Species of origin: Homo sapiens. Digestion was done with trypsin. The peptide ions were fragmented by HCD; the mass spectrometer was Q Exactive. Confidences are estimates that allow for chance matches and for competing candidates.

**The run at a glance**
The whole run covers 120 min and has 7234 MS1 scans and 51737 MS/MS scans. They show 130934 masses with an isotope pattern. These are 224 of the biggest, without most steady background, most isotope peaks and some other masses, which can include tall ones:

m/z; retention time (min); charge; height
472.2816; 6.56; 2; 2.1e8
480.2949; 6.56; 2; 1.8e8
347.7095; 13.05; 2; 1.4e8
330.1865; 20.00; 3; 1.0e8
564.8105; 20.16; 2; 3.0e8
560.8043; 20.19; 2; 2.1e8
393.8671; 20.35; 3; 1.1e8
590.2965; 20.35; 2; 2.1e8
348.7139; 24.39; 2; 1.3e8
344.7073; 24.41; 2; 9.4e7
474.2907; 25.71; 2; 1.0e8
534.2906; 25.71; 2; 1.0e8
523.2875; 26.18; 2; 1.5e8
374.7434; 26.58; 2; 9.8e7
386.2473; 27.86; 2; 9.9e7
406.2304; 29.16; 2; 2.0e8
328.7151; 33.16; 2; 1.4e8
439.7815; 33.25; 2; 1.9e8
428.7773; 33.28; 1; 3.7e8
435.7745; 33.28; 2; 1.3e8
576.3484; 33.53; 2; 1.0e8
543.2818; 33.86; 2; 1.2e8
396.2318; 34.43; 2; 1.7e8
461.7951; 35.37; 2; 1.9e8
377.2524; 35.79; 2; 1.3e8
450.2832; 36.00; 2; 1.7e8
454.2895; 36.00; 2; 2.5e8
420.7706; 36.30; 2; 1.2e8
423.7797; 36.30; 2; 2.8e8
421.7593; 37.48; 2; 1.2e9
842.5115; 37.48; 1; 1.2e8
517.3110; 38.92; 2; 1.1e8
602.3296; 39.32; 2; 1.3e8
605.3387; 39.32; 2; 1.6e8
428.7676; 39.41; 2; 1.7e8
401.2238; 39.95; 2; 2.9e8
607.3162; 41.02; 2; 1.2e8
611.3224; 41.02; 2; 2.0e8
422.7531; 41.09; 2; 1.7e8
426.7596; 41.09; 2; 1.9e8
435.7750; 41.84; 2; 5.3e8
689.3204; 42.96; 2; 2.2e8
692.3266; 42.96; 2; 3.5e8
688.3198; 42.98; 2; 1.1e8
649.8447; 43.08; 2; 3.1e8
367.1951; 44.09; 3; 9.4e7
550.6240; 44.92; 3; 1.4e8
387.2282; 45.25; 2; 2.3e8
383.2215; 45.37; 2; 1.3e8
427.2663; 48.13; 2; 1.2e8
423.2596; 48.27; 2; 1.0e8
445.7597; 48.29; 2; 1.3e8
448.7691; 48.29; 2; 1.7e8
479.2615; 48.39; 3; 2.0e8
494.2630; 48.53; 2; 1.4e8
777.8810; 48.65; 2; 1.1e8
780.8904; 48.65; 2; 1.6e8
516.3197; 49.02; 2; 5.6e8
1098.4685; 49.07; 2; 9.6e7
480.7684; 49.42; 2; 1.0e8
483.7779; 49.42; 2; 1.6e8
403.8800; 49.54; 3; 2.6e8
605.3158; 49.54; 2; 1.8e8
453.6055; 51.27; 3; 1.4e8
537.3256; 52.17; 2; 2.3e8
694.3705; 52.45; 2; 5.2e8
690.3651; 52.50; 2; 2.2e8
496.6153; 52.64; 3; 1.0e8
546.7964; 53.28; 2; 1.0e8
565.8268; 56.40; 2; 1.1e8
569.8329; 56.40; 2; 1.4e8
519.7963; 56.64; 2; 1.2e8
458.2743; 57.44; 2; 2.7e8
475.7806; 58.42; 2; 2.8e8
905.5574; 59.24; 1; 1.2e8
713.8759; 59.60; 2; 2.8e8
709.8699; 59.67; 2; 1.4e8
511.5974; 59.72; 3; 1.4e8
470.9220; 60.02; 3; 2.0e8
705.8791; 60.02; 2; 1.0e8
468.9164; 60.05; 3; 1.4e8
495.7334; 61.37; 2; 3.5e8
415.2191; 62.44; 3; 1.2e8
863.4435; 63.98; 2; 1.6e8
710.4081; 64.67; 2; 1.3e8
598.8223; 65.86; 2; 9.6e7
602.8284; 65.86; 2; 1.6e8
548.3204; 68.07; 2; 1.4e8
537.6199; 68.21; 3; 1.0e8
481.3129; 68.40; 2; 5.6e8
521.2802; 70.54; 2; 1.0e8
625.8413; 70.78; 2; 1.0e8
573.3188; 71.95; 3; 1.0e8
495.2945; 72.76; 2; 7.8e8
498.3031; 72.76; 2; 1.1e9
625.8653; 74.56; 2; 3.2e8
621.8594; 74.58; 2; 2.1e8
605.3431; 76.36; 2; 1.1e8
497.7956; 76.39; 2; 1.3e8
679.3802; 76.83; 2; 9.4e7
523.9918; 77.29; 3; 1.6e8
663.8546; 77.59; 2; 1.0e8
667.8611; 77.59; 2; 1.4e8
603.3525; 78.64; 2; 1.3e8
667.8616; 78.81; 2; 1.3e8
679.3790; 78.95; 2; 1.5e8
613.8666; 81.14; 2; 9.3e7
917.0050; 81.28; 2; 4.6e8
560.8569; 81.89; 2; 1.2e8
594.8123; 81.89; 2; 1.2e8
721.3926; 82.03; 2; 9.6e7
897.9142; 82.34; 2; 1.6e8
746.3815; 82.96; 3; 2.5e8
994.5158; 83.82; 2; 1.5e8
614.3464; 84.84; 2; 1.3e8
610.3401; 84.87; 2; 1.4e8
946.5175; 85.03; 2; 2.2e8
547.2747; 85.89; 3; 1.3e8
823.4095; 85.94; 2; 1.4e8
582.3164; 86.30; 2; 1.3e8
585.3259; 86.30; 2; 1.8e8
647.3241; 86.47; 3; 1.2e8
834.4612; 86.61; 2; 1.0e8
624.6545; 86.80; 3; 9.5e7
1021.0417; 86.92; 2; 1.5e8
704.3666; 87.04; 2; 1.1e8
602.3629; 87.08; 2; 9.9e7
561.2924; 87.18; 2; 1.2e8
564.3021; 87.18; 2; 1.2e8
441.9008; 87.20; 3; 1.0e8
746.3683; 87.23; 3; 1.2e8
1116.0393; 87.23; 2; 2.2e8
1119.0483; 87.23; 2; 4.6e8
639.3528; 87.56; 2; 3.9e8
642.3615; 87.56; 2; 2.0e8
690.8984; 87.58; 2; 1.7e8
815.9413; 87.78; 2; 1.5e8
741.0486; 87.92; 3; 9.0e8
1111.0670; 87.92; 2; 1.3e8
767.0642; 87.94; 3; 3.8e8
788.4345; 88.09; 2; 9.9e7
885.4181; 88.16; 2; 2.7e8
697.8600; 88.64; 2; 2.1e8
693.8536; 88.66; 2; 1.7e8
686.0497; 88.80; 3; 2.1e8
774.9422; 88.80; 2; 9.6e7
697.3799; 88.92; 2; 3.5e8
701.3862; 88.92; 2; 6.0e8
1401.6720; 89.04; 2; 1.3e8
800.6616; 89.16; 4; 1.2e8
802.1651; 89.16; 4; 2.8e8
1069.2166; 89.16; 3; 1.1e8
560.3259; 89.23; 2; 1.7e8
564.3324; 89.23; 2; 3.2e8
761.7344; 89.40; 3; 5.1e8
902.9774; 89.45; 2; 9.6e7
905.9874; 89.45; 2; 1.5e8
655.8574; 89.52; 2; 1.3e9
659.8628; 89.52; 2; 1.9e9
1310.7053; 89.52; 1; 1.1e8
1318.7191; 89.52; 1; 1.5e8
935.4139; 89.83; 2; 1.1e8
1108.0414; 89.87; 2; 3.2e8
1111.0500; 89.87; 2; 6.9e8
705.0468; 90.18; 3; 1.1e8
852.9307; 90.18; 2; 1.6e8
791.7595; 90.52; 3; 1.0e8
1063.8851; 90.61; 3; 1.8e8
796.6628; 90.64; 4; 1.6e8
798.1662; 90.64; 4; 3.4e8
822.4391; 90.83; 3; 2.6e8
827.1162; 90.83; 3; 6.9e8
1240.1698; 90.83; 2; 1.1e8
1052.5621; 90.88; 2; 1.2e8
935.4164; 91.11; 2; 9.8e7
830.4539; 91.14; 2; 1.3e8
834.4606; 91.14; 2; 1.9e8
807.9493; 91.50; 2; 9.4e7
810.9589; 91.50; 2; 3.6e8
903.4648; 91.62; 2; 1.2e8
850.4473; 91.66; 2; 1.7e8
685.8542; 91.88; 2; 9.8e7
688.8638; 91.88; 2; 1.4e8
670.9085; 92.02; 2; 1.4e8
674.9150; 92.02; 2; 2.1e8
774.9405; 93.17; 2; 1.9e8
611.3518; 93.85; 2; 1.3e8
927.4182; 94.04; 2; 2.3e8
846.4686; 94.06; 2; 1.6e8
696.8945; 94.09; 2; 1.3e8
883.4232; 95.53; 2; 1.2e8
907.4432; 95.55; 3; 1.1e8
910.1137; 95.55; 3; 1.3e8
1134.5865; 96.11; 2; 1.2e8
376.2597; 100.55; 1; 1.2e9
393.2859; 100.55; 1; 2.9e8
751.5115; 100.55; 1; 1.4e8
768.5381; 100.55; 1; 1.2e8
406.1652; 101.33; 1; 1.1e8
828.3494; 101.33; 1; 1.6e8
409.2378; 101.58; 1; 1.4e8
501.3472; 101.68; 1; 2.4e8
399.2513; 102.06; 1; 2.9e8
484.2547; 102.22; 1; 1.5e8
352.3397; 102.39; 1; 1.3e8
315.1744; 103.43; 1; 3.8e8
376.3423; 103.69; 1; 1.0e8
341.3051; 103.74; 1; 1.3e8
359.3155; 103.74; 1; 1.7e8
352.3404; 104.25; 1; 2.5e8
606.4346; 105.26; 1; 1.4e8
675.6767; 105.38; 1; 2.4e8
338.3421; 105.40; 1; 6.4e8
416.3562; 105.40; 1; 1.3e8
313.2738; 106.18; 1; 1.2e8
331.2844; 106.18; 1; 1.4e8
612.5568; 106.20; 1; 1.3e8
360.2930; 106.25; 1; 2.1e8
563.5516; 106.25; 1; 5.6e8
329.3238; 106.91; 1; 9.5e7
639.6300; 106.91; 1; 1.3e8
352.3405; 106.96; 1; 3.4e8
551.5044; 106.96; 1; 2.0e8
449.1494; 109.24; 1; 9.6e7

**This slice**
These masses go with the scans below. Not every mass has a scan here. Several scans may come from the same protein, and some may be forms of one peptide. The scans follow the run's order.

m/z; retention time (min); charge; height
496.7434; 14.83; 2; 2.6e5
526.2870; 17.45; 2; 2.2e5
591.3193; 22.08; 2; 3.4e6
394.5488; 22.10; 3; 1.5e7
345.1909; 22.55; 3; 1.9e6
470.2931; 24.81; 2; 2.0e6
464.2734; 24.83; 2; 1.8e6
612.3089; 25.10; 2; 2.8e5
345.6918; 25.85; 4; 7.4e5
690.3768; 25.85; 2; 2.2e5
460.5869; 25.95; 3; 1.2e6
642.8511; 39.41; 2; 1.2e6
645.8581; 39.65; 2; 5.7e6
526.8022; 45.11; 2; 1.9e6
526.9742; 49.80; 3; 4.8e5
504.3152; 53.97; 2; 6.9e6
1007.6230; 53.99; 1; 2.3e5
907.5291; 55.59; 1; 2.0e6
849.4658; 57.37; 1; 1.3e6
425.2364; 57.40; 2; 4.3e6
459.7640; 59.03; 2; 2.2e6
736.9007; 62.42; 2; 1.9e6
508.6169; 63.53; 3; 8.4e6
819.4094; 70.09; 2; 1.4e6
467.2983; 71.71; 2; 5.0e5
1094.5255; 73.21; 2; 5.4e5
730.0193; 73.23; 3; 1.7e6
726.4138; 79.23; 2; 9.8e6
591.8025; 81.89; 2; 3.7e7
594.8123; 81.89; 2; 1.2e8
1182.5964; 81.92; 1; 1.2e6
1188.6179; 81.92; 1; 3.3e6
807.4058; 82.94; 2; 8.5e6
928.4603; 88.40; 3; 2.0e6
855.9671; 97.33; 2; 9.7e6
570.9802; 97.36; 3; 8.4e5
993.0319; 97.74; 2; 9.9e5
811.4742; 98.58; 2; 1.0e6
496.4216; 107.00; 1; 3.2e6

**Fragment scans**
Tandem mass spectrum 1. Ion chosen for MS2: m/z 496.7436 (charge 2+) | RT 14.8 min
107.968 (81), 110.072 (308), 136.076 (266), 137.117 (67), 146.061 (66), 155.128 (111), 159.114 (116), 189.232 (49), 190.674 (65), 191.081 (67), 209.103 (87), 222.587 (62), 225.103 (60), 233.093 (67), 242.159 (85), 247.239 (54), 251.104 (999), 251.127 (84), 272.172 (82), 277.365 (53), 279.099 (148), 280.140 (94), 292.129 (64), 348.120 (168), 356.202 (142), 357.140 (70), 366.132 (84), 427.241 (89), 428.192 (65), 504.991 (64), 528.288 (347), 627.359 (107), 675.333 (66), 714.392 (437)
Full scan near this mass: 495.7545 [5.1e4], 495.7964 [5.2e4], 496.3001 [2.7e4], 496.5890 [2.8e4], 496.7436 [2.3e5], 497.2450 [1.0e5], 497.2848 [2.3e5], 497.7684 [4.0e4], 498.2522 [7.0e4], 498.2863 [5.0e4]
ID: DYSVTANSK(+8.01) (0.99)
From: L-lactate dehydrogenase B chain (LDHB, P07195)
Fragment assignments: immonium Y 136.076, y1-H2O 137.117, y1 155.128, y2 242.159, a2 251.104, b2 279.099, b3-H2O 348.120, y3 356.202, b3 366.132, y4 427.241, y5 528.288, y6 627.359, y7 714.392

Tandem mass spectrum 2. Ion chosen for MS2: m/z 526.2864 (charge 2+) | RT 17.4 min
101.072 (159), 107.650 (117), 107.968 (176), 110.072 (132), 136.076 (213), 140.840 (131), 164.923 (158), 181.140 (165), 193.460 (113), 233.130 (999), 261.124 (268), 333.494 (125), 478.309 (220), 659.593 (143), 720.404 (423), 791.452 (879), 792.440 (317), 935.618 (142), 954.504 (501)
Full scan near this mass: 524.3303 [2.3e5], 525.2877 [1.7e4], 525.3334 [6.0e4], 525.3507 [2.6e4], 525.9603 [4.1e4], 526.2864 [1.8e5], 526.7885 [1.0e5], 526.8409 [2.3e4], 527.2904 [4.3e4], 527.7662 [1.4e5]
ID: PYANQPTVR(+6.02) (0.99)
From: DNA-directed RNA polymerase II subunit RPB3 (POLR2C, P19387)
Fragment assignments: immonium Q 101.072, immonium Y 136.076, y1 181.140, a2 233.130, b2 261.124, y4 478.309, y6 720.404, y7 791.452, y8 954.504

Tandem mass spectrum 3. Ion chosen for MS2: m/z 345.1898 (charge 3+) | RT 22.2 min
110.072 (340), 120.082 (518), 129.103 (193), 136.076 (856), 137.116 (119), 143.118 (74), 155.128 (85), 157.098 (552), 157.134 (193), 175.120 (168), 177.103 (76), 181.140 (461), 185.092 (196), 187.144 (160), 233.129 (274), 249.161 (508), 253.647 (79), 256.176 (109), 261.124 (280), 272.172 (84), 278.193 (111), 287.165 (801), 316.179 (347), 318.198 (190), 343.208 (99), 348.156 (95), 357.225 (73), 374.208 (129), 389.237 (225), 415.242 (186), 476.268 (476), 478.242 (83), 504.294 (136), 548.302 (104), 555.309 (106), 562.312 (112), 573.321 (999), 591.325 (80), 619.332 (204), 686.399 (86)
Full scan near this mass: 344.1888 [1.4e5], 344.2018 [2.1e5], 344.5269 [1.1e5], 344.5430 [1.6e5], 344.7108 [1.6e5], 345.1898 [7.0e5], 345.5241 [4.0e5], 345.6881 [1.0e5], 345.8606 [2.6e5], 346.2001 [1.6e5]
ID: SPYLPSAHR(+6.02) (0.99)
From: Tubulin gamma-2 chain (TUBG2, Q9NRH3) (or a close relative)
Fragment assignments: immonium H 110.072, immonium Y 136.076, a2 157.098, y1 181.140, b2 185.092, int. PY-CO 233.129, int. PY 261.124, y5++ 287.165, y8+++ 316.179, y2 318.198, b3 348.156, int. PYL 374.208, y3 389.237, y4 476.268, y5-H2O 555.309, y5 573.321, y6 686.399

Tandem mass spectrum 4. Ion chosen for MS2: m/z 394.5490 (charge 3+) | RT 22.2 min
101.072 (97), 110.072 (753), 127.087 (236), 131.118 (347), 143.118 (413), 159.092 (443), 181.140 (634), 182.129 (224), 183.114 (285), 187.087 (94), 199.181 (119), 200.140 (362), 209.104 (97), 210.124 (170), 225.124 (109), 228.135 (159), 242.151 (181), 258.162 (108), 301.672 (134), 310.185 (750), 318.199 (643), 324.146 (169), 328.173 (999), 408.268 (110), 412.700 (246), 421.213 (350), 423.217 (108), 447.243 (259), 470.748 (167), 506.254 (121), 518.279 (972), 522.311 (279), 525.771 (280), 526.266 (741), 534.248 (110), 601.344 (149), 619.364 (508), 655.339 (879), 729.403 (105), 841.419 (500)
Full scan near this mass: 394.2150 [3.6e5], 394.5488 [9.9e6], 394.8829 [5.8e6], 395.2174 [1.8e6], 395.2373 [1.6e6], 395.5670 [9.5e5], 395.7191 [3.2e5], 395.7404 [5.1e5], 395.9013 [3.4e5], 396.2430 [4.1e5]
ID: IQVWHAEHR(+6.02) (0.99)
From: Ezrin (EZR, P15311)
Fragment assignments: immonium Q 101.072, immonium H 110.072, immonium W 159.092, y1 181.140, int. QV-CO 200.140, int. HA 209.104, b2-NH3 225.124, int. QV 228.135, b2 242.151, y2 318.199, int. WH 324.146, y5++ 328.173, y6-NH3++ 412.700, y6++ 421.213, int. VWH 423.217, y3 447.243, y7++ 470.748, y4 518.279, y8-H2O++ 525.771, y8-NH3++ 526.266, y5 655.339, y6 841.419

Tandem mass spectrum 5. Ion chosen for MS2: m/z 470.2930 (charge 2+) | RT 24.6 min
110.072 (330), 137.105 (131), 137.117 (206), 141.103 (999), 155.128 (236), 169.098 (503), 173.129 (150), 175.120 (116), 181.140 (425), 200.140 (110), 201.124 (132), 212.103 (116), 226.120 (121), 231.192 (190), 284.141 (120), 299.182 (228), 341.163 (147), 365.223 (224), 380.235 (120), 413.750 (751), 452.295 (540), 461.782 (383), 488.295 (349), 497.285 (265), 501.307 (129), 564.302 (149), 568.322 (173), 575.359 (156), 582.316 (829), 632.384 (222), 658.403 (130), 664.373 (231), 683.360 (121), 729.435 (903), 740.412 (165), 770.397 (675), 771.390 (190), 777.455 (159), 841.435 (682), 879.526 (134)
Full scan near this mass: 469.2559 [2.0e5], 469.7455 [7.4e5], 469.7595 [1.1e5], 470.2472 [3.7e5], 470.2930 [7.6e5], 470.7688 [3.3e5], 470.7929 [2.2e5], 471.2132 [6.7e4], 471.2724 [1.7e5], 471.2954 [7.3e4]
ID: R(+6.02)LPDGLTR(+6.02) (0.99)
From: DNA replication licensing factor MCM5 (MCM5, P33992)
Fragment assignments: y1 181.140, y4 452.295, precursor-NH3++ 461.782, b4 488.295, b6 658.403, y6 664.373, y7 777.455

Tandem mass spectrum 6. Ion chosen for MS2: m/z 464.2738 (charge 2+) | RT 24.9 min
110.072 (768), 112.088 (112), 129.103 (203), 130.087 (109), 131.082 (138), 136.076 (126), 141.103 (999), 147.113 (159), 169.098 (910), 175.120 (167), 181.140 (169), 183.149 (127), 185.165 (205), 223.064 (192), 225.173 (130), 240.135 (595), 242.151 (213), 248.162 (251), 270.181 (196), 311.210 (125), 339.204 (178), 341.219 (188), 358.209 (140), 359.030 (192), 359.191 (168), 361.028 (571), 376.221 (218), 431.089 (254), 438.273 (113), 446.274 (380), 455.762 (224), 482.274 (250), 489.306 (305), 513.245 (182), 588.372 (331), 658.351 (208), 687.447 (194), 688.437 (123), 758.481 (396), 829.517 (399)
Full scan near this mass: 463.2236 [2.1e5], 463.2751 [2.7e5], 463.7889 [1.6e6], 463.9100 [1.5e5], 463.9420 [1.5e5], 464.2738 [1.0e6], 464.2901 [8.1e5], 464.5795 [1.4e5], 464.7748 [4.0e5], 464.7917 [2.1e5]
ID: RLPDGLTR (0.90)
From: DNA replication licensing factor MCM5 (MCM5, P33992)
Fragment assignments: immonium R-NH3 112.088, y1 175.120, y4 446.274, precursor-NH3++ 455.762, b4 482.274, y6 658.351

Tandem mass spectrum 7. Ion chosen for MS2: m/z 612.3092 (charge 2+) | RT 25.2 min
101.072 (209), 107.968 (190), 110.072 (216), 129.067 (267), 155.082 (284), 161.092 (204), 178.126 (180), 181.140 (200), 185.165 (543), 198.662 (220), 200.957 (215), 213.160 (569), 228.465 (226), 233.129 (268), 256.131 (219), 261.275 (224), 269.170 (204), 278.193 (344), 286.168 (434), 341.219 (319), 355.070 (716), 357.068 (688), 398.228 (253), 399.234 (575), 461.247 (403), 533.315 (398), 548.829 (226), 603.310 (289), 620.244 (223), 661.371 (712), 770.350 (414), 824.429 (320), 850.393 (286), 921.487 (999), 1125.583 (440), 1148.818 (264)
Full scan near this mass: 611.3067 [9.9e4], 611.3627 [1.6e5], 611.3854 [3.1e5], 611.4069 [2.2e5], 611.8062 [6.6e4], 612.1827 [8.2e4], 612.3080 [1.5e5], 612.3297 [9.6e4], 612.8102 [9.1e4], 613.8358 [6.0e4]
ID: GASSPYGAPGTPR(+6.02) (0.99)
From: Telomere-associated protein RIF1 (RIF1, Q5UIP0)
Fragment assignments: a2 101.072, b2 129.067, y1 181.140, int. PGT 256.131, y2 278.193, y9++ 461.247, y5 533.315, precursor-H2O++ 603.310, y7 661.371, b9-H2O 770.350, y8 824.429, y9 921.487

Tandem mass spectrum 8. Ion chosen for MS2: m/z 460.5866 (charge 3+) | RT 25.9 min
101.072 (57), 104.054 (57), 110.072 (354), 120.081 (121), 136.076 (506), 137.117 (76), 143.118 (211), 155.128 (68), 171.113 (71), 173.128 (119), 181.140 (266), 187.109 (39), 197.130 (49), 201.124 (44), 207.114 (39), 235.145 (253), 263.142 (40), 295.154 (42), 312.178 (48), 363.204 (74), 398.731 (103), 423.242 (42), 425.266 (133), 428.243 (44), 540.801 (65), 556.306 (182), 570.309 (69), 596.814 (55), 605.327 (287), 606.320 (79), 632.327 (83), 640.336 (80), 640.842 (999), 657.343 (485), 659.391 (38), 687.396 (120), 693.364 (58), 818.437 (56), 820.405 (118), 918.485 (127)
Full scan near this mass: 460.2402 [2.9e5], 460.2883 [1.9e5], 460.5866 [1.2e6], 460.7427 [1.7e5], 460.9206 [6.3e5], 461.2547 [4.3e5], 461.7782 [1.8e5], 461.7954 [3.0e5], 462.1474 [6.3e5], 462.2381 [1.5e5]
ID: VAER(+6.02)PQHMLMR(+6.02) (0.99)
From: Ribonucleoside-diphosphate reductase large subunit (RRM1, P23921)
Fragment assignments: immonium Q 101.072, immonium M 104.054, immonium H 110.072, a2 143.118, b2 171.113, y1 181.140, y2-NH3 295.154, y2 312.178, y3 425.266, y8++ 540.801, y4 556.306, y9-NH3++ 596.814, y9++ 605.327, y10-NH3++ 632.327, y10++ 640.842, a6 659.391, b6 687.396, y5 693.364, y7 918.485

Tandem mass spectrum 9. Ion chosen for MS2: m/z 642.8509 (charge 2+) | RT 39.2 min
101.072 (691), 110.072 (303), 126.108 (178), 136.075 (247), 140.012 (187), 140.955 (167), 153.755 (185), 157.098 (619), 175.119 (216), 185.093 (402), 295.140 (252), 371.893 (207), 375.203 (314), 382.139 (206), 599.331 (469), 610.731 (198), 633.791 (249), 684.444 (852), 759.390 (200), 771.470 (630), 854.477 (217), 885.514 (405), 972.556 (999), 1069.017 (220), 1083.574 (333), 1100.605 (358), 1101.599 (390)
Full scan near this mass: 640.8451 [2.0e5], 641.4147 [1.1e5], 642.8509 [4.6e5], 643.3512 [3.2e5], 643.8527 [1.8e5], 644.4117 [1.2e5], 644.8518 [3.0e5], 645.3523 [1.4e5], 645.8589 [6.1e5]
ID: SPQSNSPVLLSR (0.99)
From: Abasic site processing protein HMCES (HMCES, Q96FZ2)
Fragment assignments: immonium Q 101.072, a2 157.098, y1 175.119, b2 185.093, b3-H2O 295.140, y11++ 599.331, y6 684.444, y7 771.470, y8 885.514, y9 972.556, y10-NH3 1083.574, y10 1100.605, y10 isotope 1101.599

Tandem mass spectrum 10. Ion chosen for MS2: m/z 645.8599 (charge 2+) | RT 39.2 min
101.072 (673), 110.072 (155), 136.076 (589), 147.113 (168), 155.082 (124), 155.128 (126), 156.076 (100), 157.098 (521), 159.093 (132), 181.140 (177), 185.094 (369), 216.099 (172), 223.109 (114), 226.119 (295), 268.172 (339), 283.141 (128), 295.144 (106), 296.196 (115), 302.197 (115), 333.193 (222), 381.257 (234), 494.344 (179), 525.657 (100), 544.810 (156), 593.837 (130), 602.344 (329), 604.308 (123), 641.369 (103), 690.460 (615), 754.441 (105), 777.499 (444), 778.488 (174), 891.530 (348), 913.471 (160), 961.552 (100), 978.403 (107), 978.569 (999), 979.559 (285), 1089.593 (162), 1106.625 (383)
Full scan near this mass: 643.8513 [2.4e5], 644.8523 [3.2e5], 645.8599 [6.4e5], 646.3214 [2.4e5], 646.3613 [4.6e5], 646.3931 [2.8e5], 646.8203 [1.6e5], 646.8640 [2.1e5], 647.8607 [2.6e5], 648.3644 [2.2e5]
Compared with scan 9, this peptide measures about 6.02 Da heavier. The peaks in common include scan 9's b2. Moved by the same mass: scan 9's y1 to 181.140, y6 to 690.460, y7 to 777.499, y8 to 891.530, y9 to 978.569.
ID: SPQSNSPVLLSR(+6.02) (0.99)
From: Abasic site processing protein HMCES (HMCES, Q96FZ2)
Fragment assignments: immonium Q 101.072, a2 157.098, y1 181.140, b2 185.094, int. QS 216.099, int. PQ 226.119, y2 268.172, b3-H2O 295.144, y3 381.257, y4 494.344, y10-H2O++ 544.810, y11-NH3++ 593.837, y11++ 602.344, y6 690.460, y7 777.499, y8 891.530, y9-NH3 961.552, y9 978.569, y10-NH3 1089.593, y10 1106.625

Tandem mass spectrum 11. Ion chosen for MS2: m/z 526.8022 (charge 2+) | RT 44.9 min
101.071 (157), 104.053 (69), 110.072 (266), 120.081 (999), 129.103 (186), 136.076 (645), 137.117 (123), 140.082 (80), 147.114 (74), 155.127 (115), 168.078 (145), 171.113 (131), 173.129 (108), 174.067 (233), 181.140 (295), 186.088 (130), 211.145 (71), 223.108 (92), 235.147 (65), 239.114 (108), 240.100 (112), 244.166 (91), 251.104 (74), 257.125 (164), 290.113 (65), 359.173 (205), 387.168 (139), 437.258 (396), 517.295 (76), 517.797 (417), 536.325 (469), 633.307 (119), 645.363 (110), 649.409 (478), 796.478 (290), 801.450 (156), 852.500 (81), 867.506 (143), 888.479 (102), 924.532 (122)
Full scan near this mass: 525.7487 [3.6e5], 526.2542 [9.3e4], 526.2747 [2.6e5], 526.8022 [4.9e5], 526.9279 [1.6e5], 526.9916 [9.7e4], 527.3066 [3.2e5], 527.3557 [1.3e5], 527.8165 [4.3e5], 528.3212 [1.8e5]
ID: QGAFLVNAAR(+6.02) (0.99)
From: C-terminal-binding protein 2 (CTBP2, P56545)
Fragment assignments: a1 101.071, immonium F 120.081, b2-H2O 168.078, y1 181.140, b2 186.088, y2-NH3 235.147, b3-H2O 239.114, b3-NH3 240.100, b3 257.125, b4-NH3 387.168, y4 437.258, precursor-H2O++ 517.797, y5 536.325, y6 649.409, y7 796.478, y8 867.506, y9 924.532

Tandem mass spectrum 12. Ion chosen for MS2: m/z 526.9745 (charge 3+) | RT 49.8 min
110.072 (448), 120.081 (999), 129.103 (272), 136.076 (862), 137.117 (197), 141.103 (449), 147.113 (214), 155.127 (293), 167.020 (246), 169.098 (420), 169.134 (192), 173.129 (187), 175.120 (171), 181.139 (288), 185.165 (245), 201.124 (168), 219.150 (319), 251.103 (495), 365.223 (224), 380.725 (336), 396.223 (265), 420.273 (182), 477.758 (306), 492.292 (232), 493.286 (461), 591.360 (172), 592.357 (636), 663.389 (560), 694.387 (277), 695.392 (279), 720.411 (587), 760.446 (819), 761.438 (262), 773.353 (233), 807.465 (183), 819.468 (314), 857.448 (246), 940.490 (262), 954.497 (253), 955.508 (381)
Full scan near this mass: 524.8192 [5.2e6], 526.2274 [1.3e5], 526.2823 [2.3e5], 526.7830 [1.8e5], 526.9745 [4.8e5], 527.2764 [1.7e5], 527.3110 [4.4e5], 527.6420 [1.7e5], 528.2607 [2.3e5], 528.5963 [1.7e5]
ID: IVAHAVEVPAVQSPR(+6.02) (0.99)
From: Sororin (CDCA5, Q96FF9)
Fragment assignments: immonium H 110.072, y1 181.139, a2 185.165, y3 365.223, y7++ 380.725, int. PAVQ 396.223, b5 492.292, y4 493.286, b6 591.360, y5 592.357, y6 663.389, b7 720.411, y7 760.446, b8 819.468

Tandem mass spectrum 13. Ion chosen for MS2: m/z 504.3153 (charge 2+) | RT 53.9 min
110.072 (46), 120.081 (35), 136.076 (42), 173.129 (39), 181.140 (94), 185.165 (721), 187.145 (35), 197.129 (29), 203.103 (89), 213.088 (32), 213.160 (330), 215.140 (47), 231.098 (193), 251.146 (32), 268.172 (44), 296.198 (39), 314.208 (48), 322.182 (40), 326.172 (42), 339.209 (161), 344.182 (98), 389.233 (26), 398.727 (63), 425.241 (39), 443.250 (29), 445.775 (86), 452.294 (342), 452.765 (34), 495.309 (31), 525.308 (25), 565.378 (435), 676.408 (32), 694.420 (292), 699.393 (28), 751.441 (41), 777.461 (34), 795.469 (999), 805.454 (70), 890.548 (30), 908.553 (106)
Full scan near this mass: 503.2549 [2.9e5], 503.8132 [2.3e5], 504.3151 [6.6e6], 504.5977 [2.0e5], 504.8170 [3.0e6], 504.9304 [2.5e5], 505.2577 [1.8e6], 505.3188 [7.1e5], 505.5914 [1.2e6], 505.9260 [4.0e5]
ID: VLTEIIASR(+6.02) (0.99)
From: Annexin A5 (ANXA5, P08758)
Fragment assignments: y1 181.140, a2 185.165, int. LT-CO 187.145, int. LT-H2O 197.129, int. TE-CO 203.103, int. TE-H2O 213.088, b2 213.160, int. LT 215.140, int. TE 231.098, y2-NH3 251.146, y2 268.172, b3-H2O 296.198, b3 314.208, y3-NH3 322.182, int. LTE-H2O 326.172, y3 339.209, int. LTE 344.182, y7-H2O++ 389.233, b4-H2O 425.241, b4 443.250, y8-H2O++ 445.775, y4 452.294, precursor-H2O++ 495.309, y5 565.378, y6-H2O 676.408, y6 694.420, y7-H2O 777.461, y7 795.469, y8-H2O 890.548, y8 908.553

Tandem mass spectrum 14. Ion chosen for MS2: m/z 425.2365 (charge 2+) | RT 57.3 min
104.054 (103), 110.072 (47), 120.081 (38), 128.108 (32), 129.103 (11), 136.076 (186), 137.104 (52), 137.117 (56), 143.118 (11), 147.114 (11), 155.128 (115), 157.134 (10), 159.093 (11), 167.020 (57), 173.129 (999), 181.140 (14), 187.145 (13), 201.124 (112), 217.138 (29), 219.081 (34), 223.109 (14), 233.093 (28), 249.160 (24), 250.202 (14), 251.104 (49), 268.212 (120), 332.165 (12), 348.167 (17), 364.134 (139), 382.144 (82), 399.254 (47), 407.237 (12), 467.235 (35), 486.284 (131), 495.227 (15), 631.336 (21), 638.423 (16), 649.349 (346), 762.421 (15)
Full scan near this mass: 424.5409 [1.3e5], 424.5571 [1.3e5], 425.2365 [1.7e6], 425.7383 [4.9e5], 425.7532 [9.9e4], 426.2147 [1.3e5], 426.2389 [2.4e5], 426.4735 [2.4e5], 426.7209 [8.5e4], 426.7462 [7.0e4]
ID: SLYSMIK(+8.01) (0.99)
From: Annexin A6 (ANXA6, P08133) (or a close relative)
Fragment assignments: immonium M 104.054, immonium Y 136.076, y1-H2O 137.117, y1 155.128, a2 173.129, b2 201.124, int. SM 219.081, int. YS-CO 223.109, int. YS-H2O 233.093, y2-H2O 250.202, int. YS 251.104, y2 268.212, int. SMI 332.165, int. YSM-H2O 364.134, int. YSM 382.144, y3 399.254, y4 486.284, int. LYSM 495.227, y5-H2O 631.336, y5 649.349

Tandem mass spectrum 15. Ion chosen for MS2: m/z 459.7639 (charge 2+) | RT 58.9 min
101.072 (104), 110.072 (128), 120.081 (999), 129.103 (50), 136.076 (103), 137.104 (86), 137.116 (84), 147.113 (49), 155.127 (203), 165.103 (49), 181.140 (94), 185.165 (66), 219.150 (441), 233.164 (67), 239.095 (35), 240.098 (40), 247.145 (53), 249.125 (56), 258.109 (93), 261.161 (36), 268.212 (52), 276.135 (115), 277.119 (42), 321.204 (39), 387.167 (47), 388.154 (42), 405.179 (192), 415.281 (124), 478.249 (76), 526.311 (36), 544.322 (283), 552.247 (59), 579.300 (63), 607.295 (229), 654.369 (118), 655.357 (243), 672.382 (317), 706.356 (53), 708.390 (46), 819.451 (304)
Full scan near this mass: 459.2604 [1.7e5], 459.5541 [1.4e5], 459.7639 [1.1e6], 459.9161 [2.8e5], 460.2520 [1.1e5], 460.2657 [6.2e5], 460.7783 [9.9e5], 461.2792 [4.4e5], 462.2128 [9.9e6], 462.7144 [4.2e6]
ID: VFQEFIK(+8.01) (0.99)
From: Annexin A6 (ANXA6, P08133)
Fragment assignments: immonium Q 101.072, immonium F 120.081, y1-H2O 137.116, y1 155.127, a2 219.150, int. FI-CO 233.164, int. QE-H2O 240.098, b2 247.145, int. EF-CO 249.125, int. QE 258.109, int. FI 261.161, y2 268.212, int. FQ 276.135, int. EF 277.119, int. FQE-H2O 387.167, int. FQE 405.179, y3 415.281, y4-H2O 526.311, y4 544.322, int. FQEF 552.247, y5-H2O 654.369, y5-NH3 655.357, y5 672.382, y6 819.451

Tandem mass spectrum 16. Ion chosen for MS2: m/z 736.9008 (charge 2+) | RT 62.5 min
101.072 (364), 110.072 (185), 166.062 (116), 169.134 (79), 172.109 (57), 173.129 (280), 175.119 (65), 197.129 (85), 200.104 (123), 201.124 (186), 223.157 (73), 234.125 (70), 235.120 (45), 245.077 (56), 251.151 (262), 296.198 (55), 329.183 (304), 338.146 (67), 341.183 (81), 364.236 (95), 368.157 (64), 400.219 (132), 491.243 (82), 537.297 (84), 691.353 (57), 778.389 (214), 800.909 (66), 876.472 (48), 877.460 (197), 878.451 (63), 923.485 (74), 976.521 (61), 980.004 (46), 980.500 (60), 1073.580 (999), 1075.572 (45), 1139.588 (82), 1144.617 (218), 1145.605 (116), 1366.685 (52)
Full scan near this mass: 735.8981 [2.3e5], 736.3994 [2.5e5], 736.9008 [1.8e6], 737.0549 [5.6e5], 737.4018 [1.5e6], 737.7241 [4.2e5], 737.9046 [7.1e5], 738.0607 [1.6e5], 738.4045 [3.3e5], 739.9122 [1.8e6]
ID: SLQAPVVSTVGMQR (0.99)
From: Keratin, type I cytoskeletal 20 (KRT20, P35900) (or a close relative)
Fragment assignments: immonium Q 101.072, int. PV-CO 169.134, int. QA-CO 172.109, a2 173.129, y1 175.119, int. PV 197.129, int. QA 200.104, b2 201.124, int. PVV 296.198, b3 329.183, b4 400.219, y4 491.243, y10++ 537.297, y6 691.353, y7 778.389, y8 877.460, y9 976.521, y10 1073.580, y11 1144.617

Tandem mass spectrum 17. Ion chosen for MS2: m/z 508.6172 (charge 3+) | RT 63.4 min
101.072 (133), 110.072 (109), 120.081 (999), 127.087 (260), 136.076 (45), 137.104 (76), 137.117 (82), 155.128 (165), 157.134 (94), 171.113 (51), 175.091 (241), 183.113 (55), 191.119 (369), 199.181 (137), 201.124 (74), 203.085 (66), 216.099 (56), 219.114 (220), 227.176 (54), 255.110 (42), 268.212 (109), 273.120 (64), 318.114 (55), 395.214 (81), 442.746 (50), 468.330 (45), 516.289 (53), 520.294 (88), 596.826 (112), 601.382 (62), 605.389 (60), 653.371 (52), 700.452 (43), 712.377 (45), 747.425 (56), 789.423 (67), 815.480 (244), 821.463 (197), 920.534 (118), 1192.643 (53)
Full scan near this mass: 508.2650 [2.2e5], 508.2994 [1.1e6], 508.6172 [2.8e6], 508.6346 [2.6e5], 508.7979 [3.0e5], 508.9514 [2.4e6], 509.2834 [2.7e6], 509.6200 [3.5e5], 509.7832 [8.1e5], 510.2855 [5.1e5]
ID: FAIGSQVSEHSIIK(+8.01) (0.99)
From: DNA replication licensing factor MCM5 (MCM5, P33992)
Fragment assignments: immonium Q 101.072, immonium H 110.072, immonium F 120.081, y1-H2O 137.117, y1 155.128, int. IG 171.113, int. SI-H2O 183.113, a2 191.119, int. II-CO 199.181, int. SI 201.124, int. SQ 216.099, b2 219.114, int. II 227.176, int. GSQ-H2O 255.110, y2 268.212, int. GSQ 273.120, y4 468.330, y9-NH3++ 516.289, y11++ 596.826, y5 605.389, y12++ 653.371, y7 821.463, y8 920.534, y11 1192.643

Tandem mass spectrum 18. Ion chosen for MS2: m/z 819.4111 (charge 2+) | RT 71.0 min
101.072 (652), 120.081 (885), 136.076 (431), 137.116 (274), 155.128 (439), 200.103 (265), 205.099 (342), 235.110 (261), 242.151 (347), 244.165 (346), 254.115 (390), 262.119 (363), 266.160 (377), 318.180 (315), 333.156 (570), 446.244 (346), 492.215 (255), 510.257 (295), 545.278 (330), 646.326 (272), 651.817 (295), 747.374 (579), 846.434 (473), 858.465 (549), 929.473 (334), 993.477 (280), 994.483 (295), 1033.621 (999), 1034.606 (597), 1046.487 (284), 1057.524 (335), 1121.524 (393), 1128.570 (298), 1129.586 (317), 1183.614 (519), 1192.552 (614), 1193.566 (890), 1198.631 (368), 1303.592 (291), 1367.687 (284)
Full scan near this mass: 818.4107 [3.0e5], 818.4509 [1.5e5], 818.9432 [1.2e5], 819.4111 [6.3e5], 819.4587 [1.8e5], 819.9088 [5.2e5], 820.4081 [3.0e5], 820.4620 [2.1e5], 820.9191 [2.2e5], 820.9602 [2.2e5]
ID: FGIQAQM(+15.99)VTTDFQK(+8.01) (0.99)
From: Proteasome subunit beta type-3 (PSMB3, P49720)
Fragment assignments: immonium Q 101.072, immonium F 120.081, y1-H2O 137.116, y1 155.128, b2 205.099, y2-NH3 266.160, b3 318.180, b4 446.244, y4 545.278, y5 646.326, y11-H2O++ 651.817, y6 747.374, y7 846.434, y8-CH4SO 929.473, y8 993.477, y8 isotope 994.483, y9 1121.524, y10-CH4SO 1128.570, y10 1192.552, y11-NH3 1303.592

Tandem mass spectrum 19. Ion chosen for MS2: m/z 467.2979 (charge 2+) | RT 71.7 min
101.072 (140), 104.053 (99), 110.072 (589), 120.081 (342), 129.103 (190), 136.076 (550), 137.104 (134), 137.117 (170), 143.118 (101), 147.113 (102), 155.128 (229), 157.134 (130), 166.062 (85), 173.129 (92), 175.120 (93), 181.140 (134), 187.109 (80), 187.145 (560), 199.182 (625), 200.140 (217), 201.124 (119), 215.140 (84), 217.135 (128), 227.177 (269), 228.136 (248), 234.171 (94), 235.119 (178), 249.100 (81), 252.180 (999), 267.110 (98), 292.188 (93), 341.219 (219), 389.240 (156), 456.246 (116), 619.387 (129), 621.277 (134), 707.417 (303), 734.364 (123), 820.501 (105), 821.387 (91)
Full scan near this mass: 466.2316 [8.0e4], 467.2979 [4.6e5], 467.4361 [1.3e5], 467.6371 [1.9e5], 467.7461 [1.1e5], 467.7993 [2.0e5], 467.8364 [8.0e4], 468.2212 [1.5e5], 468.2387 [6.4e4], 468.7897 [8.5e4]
ID: LLNILDPK(+8.01) (0.99)
From: CTD small phosphatase-like protein 2 (CTDSPL2, Q05D32)
Fragment assignments: y1-H2O 137.117, y1 155.128, a2 199.182, b2 227.177, y2-H2O 234.171, y2 252.180, b3 341.219, int. NILD 456.246, y6 707.417, y7 820.501

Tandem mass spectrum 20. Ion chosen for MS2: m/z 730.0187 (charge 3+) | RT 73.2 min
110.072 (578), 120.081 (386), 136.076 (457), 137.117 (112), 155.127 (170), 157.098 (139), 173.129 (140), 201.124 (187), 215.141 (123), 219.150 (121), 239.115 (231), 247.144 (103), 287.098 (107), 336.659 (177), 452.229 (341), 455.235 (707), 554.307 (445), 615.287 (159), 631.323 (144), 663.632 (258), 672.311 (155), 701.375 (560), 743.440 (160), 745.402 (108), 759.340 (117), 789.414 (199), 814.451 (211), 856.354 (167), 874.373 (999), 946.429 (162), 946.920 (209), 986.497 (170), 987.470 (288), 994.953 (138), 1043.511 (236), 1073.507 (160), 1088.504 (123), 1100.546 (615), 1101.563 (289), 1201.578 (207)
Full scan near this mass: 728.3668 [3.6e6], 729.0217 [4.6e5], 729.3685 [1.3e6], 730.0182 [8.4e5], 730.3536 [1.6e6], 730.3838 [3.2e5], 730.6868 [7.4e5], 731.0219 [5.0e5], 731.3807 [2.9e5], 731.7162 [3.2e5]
ID: HTVNYGSDLTGGGDLFVGNEK(+8.01) (0.99)
From: Keratin, type I cytoskeletal 20 (KRT20, P35900) (or a close relative)
Fragment assignments: immonium H 110.072, immonium F 120.081, immonium Y 136.076, y1-H2O 137.117, y1 155.127, int. VG 157.098, int. TV-CO 173.129, int. TV 201.124, int. LT 215.141, int. FV-CO 219.150, b2 239.115, int. FV 247.144, int. GGGD 287.098, b6++ 336.659, b4 452.229, y4 455.235, y5 554.307, b5 615.287, b6 672.311, y6 701.375, b7 759.340, y7 814.451, b8-H2O 856.354, b8 874.373, y9 986.497, b9 987.470, y10 1043.511, b10 1088.504, y11 1100.546, y12 1201.578

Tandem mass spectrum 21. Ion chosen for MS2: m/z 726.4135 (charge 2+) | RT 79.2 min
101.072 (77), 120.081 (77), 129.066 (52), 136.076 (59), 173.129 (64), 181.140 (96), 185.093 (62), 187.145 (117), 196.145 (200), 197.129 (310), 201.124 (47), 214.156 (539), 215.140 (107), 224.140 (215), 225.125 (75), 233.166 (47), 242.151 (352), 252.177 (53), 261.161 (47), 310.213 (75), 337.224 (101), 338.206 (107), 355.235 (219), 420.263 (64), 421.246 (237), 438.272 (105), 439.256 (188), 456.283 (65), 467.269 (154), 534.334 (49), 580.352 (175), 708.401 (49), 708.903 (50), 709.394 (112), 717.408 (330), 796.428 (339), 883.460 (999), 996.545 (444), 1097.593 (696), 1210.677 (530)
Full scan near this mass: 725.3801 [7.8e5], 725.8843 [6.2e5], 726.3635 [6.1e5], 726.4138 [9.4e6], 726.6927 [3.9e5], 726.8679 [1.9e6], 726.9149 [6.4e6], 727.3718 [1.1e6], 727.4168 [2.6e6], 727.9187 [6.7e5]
ID: QLLTLSSELSQAR(+6.02) (0.99)
From: Ezrin (EZR, P15311)
Fragment assignments: a1 101.072, int. LS-CO 173.129, y1 181.140, int. LT-CO 187.145, int. LT-H2O 197.129, int. LS 201.124, a2 214.156, int. LT 215.140, b2-H2O 224.140, b2-NH3 225.125, b2 242.151, y2 252.177, b3-H2O 337.224, b3-NH3 338.206, b3 355.235, b4-H2O 438.272, b4-NH3 439.256, b4 456.283, y4 467.269, y5 580.352, y6 709.394, precursor-H2O++ 717.408, y7 796.428, y8 883.460, y9 996.545, y10 1097.593, y11 1210.677

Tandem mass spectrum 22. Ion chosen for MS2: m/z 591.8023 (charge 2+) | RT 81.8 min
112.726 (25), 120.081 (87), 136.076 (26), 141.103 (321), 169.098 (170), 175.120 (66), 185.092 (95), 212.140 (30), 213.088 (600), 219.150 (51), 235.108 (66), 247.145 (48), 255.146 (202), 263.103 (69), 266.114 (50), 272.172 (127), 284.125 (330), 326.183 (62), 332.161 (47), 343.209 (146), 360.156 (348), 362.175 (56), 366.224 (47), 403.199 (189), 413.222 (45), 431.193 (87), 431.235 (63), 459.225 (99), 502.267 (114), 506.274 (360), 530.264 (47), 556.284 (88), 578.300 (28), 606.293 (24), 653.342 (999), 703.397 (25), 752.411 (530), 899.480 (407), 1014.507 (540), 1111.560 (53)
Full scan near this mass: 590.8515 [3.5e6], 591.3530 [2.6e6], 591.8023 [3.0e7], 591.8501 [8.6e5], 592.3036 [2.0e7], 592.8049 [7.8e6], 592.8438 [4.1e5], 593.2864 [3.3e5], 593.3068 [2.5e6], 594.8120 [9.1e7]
ID: APDFVFYAPR (0.99)
From: Ezrin (EZR, P15311) (or a close relative)
Fragment assignments: immonium F 120.081, immonium Y 136.076, a2 141.103, b2 169.098, y1 175.120, int. PD-CO 185.092, int. PD 213.088, int. FV-CO 219.150, int. YA 235.108, int. FV 247.145, y2-NH3 255.146, int. DF 263.103, b3-H2O 266.114, y2 272.172, b3 284.125, y3-NH3 326.183, int. YAP 332.161, y3 343.209, int. PDF 360.156, int. DFV 362.175, a4 403.199, b4 431.193, int. PDFV 459.225, a5 502.267, y4 506.274, b5 530.264, y9++ 556.284, int. PDFVF 606.293, y5 653.342, y6 752.411, y7 899.480, y8 1014.507, y9 1111.560

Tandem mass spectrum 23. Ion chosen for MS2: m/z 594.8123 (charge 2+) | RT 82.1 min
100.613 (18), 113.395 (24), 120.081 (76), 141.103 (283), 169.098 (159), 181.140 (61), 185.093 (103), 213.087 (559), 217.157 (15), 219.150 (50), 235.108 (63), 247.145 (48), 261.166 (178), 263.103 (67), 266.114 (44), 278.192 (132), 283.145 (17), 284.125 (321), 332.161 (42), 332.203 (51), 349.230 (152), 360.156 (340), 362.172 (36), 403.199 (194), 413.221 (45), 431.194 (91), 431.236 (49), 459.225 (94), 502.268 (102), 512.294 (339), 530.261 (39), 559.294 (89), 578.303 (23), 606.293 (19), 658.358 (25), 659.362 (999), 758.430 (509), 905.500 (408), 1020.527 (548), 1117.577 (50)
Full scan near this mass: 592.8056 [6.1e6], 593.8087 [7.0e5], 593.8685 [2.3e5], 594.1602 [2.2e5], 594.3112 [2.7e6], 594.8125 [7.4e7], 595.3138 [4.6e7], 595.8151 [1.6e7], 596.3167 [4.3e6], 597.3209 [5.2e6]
Against scan 22, this peptide measures about 6.02 Da heavier. Shared peaks include that scan's b2, b3, b4 and b5. Moved by the same mass: scan 22's y1 to 181.140, y2 to 278.192, y3 to 349.230, y4 to 512.294, y5 to 659.362.
ID: APDFVFYAPR(+6.02) (0.99)
From: Ezrin (EZR, P15311) (or a close relative)
Fragment assignments: immonium F 120.081, a2 141.103, b2 169.098, y1 181.140, int. PD-CO 185.093, int. PD 213.087, int. FV-CO 219.150, int. YA 235.108, int. FV 247.145, y2-NH3 261.166, int. DF 263.103, b3-H2O 266.114, y2 278.192, b3 284.125, int. YAP 332.161, y3-NH3 332.203, y3 349.230, int. PDF 360.156, int. DFV 362.172, a4 403.199, b4 431.194, int. PDFV 459.225, a5 502.268, y4 512.294, b5 530.261, y9++ 559.294, int. PDFVF 606.293, y5 659.362, y6 758.430, y7 905.500, y8 1020.527, y9 1117.577

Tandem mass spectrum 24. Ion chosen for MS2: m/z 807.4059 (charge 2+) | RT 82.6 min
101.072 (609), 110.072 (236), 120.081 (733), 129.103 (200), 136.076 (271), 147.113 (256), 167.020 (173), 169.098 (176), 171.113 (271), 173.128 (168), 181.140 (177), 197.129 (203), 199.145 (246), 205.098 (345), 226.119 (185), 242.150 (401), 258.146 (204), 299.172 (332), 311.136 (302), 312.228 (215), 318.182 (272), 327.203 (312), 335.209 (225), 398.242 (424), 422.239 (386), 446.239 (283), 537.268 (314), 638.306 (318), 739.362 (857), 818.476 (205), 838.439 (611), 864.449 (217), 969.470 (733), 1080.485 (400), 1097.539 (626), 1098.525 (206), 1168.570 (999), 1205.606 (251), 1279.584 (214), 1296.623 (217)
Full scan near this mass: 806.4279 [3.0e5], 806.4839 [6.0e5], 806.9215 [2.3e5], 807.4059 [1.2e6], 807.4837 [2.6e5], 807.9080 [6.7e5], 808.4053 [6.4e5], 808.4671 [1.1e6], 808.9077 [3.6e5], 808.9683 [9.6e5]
Relative to scan 18, this peptide measures about 24.01 Da lighter. Shared peaks include that scan's b2, b3 and b4. Shifted by that mass: that scan's y8 to 969.470.
ID: FGIQAQMVTTDFQK (0.99)
From: Proteasome subunit beta type-3 (PSMB3, P49720)
Fragment assignments: immonium Q 101.072, immonium F 120.081, y1-H2O 129.103, y1 147.113, int. GI 171.113, b2 205.098, int. IQ 242.150, y2-NH3 258.146, int. GIQ 299.172, b3 318.182, y3 422.239, b4 446.239, y4 537.268, y5 638.306, y6 739.362, y7 838.439, y8 969.470, y9 1097.539, y10 1168.570, y11-NH3 1279.584, y11 1296.623

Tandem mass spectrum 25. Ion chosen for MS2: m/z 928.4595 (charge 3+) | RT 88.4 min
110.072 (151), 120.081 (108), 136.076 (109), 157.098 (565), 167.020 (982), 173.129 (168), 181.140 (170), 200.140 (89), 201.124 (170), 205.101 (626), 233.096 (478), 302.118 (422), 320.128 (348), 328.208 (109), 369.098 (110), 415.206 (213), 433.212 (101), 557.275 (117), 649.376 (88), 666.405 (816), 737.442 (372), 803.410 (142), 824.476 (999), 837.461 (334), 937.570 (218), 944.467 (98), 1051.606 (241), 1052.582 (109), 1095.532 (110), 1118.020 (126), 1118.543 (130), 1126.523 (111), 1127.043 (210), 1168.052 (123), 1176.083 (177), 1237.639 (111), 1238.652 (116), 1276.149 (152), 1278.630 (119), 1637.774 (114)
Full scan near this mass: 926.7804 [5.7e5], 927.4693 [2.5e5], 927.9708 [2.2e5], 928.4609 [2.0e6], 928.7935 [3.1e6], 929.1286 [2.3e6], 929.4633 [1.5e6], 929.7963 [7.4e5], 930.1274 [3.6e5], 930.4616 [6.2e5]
ID: TMSIVSYNHLGNNDGENLSAPLQFR(+6.02) (0.99)
From: Inositol-3-phosphate synthase 1 (ISYNA1, Q9NPH2)
Fragment assignments: immonium H 110.072, immonium F 120.081, immonium Y 136.076, int. SI-CO 173.129, y1 181.140, int. SI 201.124, a2 205.101, b2 233.096, b3-H2O 302.118, b3 320.128, y2 328.208, b4-H2O 415.206, b4 433.212, y5-NH3 649.376, y5 666.405, y6 737.442, y7 824.476, y8 937.570, y17++ 944.467, y9 1051.606, y20-NH3++ 1118.020, y21++ 1176.083, y23++ 1276.149

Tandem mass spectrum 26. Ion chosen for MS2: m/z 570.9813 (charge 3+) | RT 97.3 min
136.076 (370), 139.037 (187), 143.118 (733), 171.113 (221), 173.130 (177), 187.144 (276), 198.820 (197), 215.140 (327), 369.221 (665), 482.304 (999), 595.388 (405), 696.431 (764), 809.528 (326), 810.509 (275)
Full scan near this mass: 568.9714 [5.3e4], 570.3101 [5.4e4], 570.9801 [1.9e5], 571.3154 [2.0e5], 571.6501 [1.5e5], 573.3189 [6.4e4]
ID: GLGTDEESILTLLTSR(+6.02) (0.90)
From: Annexin A5 (ANXA5, P08758)
Fragment assignments: a2 143.118, b2 171.113, int. LT-CO 187.144, int. LT 215.140, y3 369.221, y4 482.304, y5 595.388, y6 696.431, y7 809.528

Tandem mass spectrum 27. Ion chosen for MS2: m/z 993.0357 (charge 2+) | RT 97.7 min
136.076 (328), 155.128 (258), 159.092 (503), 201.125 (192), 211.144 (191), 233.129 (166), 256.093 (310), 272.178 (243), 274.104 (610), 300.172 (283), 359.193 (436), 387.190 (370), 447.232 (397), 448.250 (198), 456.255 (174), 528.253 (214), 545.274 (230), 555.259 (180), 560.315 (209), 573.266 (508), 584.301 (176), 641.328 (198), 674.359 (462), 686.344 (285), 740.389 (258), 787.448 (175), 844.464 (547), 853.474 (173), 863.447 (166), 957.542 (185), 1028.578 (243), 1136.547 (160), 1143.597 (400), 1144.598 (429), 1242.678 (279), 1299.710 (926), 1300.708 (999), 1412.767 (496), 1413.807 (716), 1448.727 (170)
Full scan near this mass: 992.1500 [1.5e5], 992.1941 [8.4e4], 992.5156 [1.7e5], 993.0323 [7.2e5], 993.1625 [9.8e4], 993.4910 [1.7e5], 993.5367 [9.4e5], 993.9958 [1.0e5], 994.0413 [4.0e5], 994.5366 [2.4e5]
ID: GTDLWLGVDALGLNIYEK(+8.01) (0.90)
From: Ezrin (EZR, P15311)
Fragment assignments: immonium Y 136.076, y1 155.128, immonium W 159.092, b3-H2O 256.093, int. LW-CO 272.178, b3 274.104, int. LW 300.172, a4 359.193, b4 387.190, y3 447.232, a5 545.274, b5-H2O 555.259, y4 560.315, b5 573.266, y5 674.359, b6 686.344, y6 787.448, y7 844.464, y8 957.542, y9 1028.578, y10 1143.597, y10 isotope 1144.598, y11 1242.678, y12 1299.710, y12 isotope 1300.708, y13 1412.767

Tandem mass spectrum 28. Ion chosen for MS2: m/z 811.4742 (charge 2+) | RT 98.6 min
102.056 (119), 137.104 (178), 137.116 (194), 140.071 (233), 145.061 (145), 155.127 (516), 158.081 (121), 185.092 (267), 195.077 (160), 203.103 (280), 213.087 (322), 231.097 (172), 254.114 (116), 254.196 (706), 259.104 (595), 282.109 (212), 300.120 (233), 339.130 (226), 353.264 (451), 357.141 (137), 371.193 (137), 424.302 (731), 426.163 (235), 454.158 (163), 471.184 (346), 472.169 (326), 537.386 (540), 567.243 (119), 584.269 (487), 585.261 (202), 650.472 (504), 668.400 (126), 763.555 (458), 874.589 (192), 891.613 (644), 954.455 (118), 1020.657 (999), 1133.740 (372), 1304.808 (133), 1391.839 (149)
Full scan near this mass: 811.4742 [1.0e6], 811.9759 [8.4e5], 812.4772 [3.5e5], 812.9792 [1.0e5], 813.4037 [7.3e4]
ID: ETSGNLEQLLLAVVK(+8.01) (0.90)
From: Annexin A5 (ANXA5, P08758)
Fragment assignments: a1 102.056, y1-H2O 137.116, int. SG 145.061, y1 155.127, a2 203.103, b2-H2O 213.087, b2 231.097, y2 254.196, int. SGN 259.104, b3-H2O 300.120, y3 353.264, b4-H2O 357.141, int. LEQ 371.193, y4 424.302, b5-H2O 471.184, b5-NH3 472.169, y5 537.386, b6-H2O 584.269, y6 650.472, y7 763.555, y8-NH3 874.589, y8 891.613, b9-H2O 954.455, y9 1020.657, y10 1133.740, y12 1304.808, y13 1391.839

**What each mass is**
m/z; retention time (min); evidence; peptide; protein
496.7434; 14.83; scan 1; DYSVTANSK(+8.01); LDHB
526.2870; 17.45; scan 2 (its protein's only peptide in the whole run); PYANQPTVR(+6.02); POLR2C (rests on one peptide)
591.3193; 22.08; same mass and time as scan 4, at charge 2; IQVWHAEHR(+6.02); EZR
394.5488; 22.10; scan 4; IQVWHAEHR(+6.02); EZR
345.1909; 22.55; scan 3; SPYLPSAHR(+6.02); TUBG2 (or a close relative)
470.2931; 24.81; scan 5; R(+6.02)LPDGLTR(+6.02); MCM5
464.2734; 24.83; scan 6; RLPDGLTR; MCM5
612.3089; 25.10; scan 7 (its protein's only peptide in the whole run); GASSPYGAPGTPR(+6.02); RIF1 (rests on one peptide)
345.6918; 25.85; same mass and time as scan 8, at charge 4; VAER(+6.02)PQHMLMR(+6.02); RRM1
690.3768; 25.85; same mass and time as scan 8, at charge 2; VAER(+6.02)PQHMLMR(+6.02); RRM1
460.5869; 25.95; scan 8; VAER(+6.02)PQHMLMR(+6.02); RRM1
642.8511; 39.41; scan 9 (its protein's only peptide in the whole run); SPQSNSPVLLSR; HMCES (rests on one peptide)
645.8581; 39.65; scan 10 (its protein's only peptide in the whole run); SPQSNSPVLLSR(+6.02); HMCES (rests on one peptide)
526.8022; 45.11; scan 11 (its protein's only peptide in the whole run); QGAFLVNAAR(+6.02); CTBP2 (rests on one peptide)
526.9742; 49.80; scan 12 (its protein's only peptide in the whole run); IVAHAVEVPAVQSPR(+6.02); CDCA5 (rests on one peptide)
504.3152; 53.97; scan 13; VLTEIIASR(+6.02); ANXA5
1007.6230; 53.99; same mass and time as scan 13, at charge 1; VLTEIIASR(+6.02); ANXA5
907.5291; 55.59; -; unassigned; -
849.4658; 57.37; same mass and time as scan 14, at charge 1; SLYSMIK(+8.01); ANXA6 (or a close relative)
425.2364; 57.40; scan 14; SLYSMIK(+8.01); ANXA6 (or a close relative)
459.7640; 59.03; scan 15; VFQEFIK(+8.01); ANXA6
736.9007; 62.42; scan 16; SLQAPVVSTVGMQR; KRT20 (or a close relative)
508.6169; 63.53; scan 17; FAIGSQVSEHSIIK(+8.01); MCM5
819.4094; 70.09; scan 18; FGIQAQM(+15.99)VTTDFQK(+8.01); PSMB3
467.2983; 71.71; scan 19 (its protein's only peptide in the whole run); LLNILDPK(+8.01); CTDSPL2 (rests on one peptide)
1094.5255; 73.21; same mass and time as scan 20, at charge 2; HTVNYGSDLTGGGDLFVGNEK(+8.01); KRT20 (or a close relative)
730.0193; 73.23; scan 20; HTVNYGSDLTGGGDLFVGNEK(+8.01); KRT20 (or a close relative)
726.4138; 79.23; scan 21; QLLTLSSELSQAR(+6.02); EZR
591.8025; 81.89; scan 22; APDFVFYAPR; EZR (or a close relative)
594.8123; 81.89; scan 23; APDFVFYAPR(+6.02); EZR (or a close relative)
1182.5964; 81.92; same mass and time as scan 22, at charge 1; APDFVFYAPR; EZR (or a close relative)
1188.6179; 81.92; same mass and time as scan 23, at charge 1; APDFVFYAPR(+6.02); EZR (or a close relative)
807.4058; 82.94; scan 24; FGIQAQMVTTDFQK; PSMB3
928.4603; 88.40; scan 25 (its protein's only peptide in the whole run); TMSIVSYNHLGNNDGENLSAPLQFR(+6.02); ISYNA1 (rests on one peptide)
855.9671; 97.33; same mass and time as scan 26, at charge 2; GLGTDEESILTLLTSR(+6.02); ANXA5
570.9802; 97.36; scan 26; GLGTDEESILTLLTSR(+6.02); ANXA5
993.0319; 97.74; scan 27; GTDLWLGVDALGLNIYEK(+8.01); EZR
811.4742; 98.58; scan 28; ETSGNLEQLLLAVVK(+8.01); ANXA5
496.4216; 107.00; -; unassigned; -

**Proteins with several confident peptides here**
- Scans 4, 21, 22, 23 and 27: 4 peptides of Ezrin (EZR, P15311). These scans cover residues 172-180, 213-230, 264-273 and 530-542 of its 586 residues. 1 of the peptides could also come from a close relative.
- Scans 5, 6 and 17: 2 peptides of DNA replication licensing factor MCM5 (MCM5, P33992). These scans cover residues 364-371 and 683-696 of its 734 residues.
- Scans 13, 26 and 28: 3 peptides of Annexin A5 (ANXA5, P08758). These scans cover residues 30-45, 109-117 and 228-242 of its 320 residues.
- Scans 14 and 15: 2 peptides of Annexin A6 (ANXA6, P08133). These scans cover residues 300-306 and 562-568 of its 673 residues. 1 of the peptides could also come from a close relative.
- Scans 16 and 20: 2 peptides of Keratin, type I cytoskeletal 20 (KRT20, P35900). These scans cover residues 15-28 and 51-71 of its 424 residues.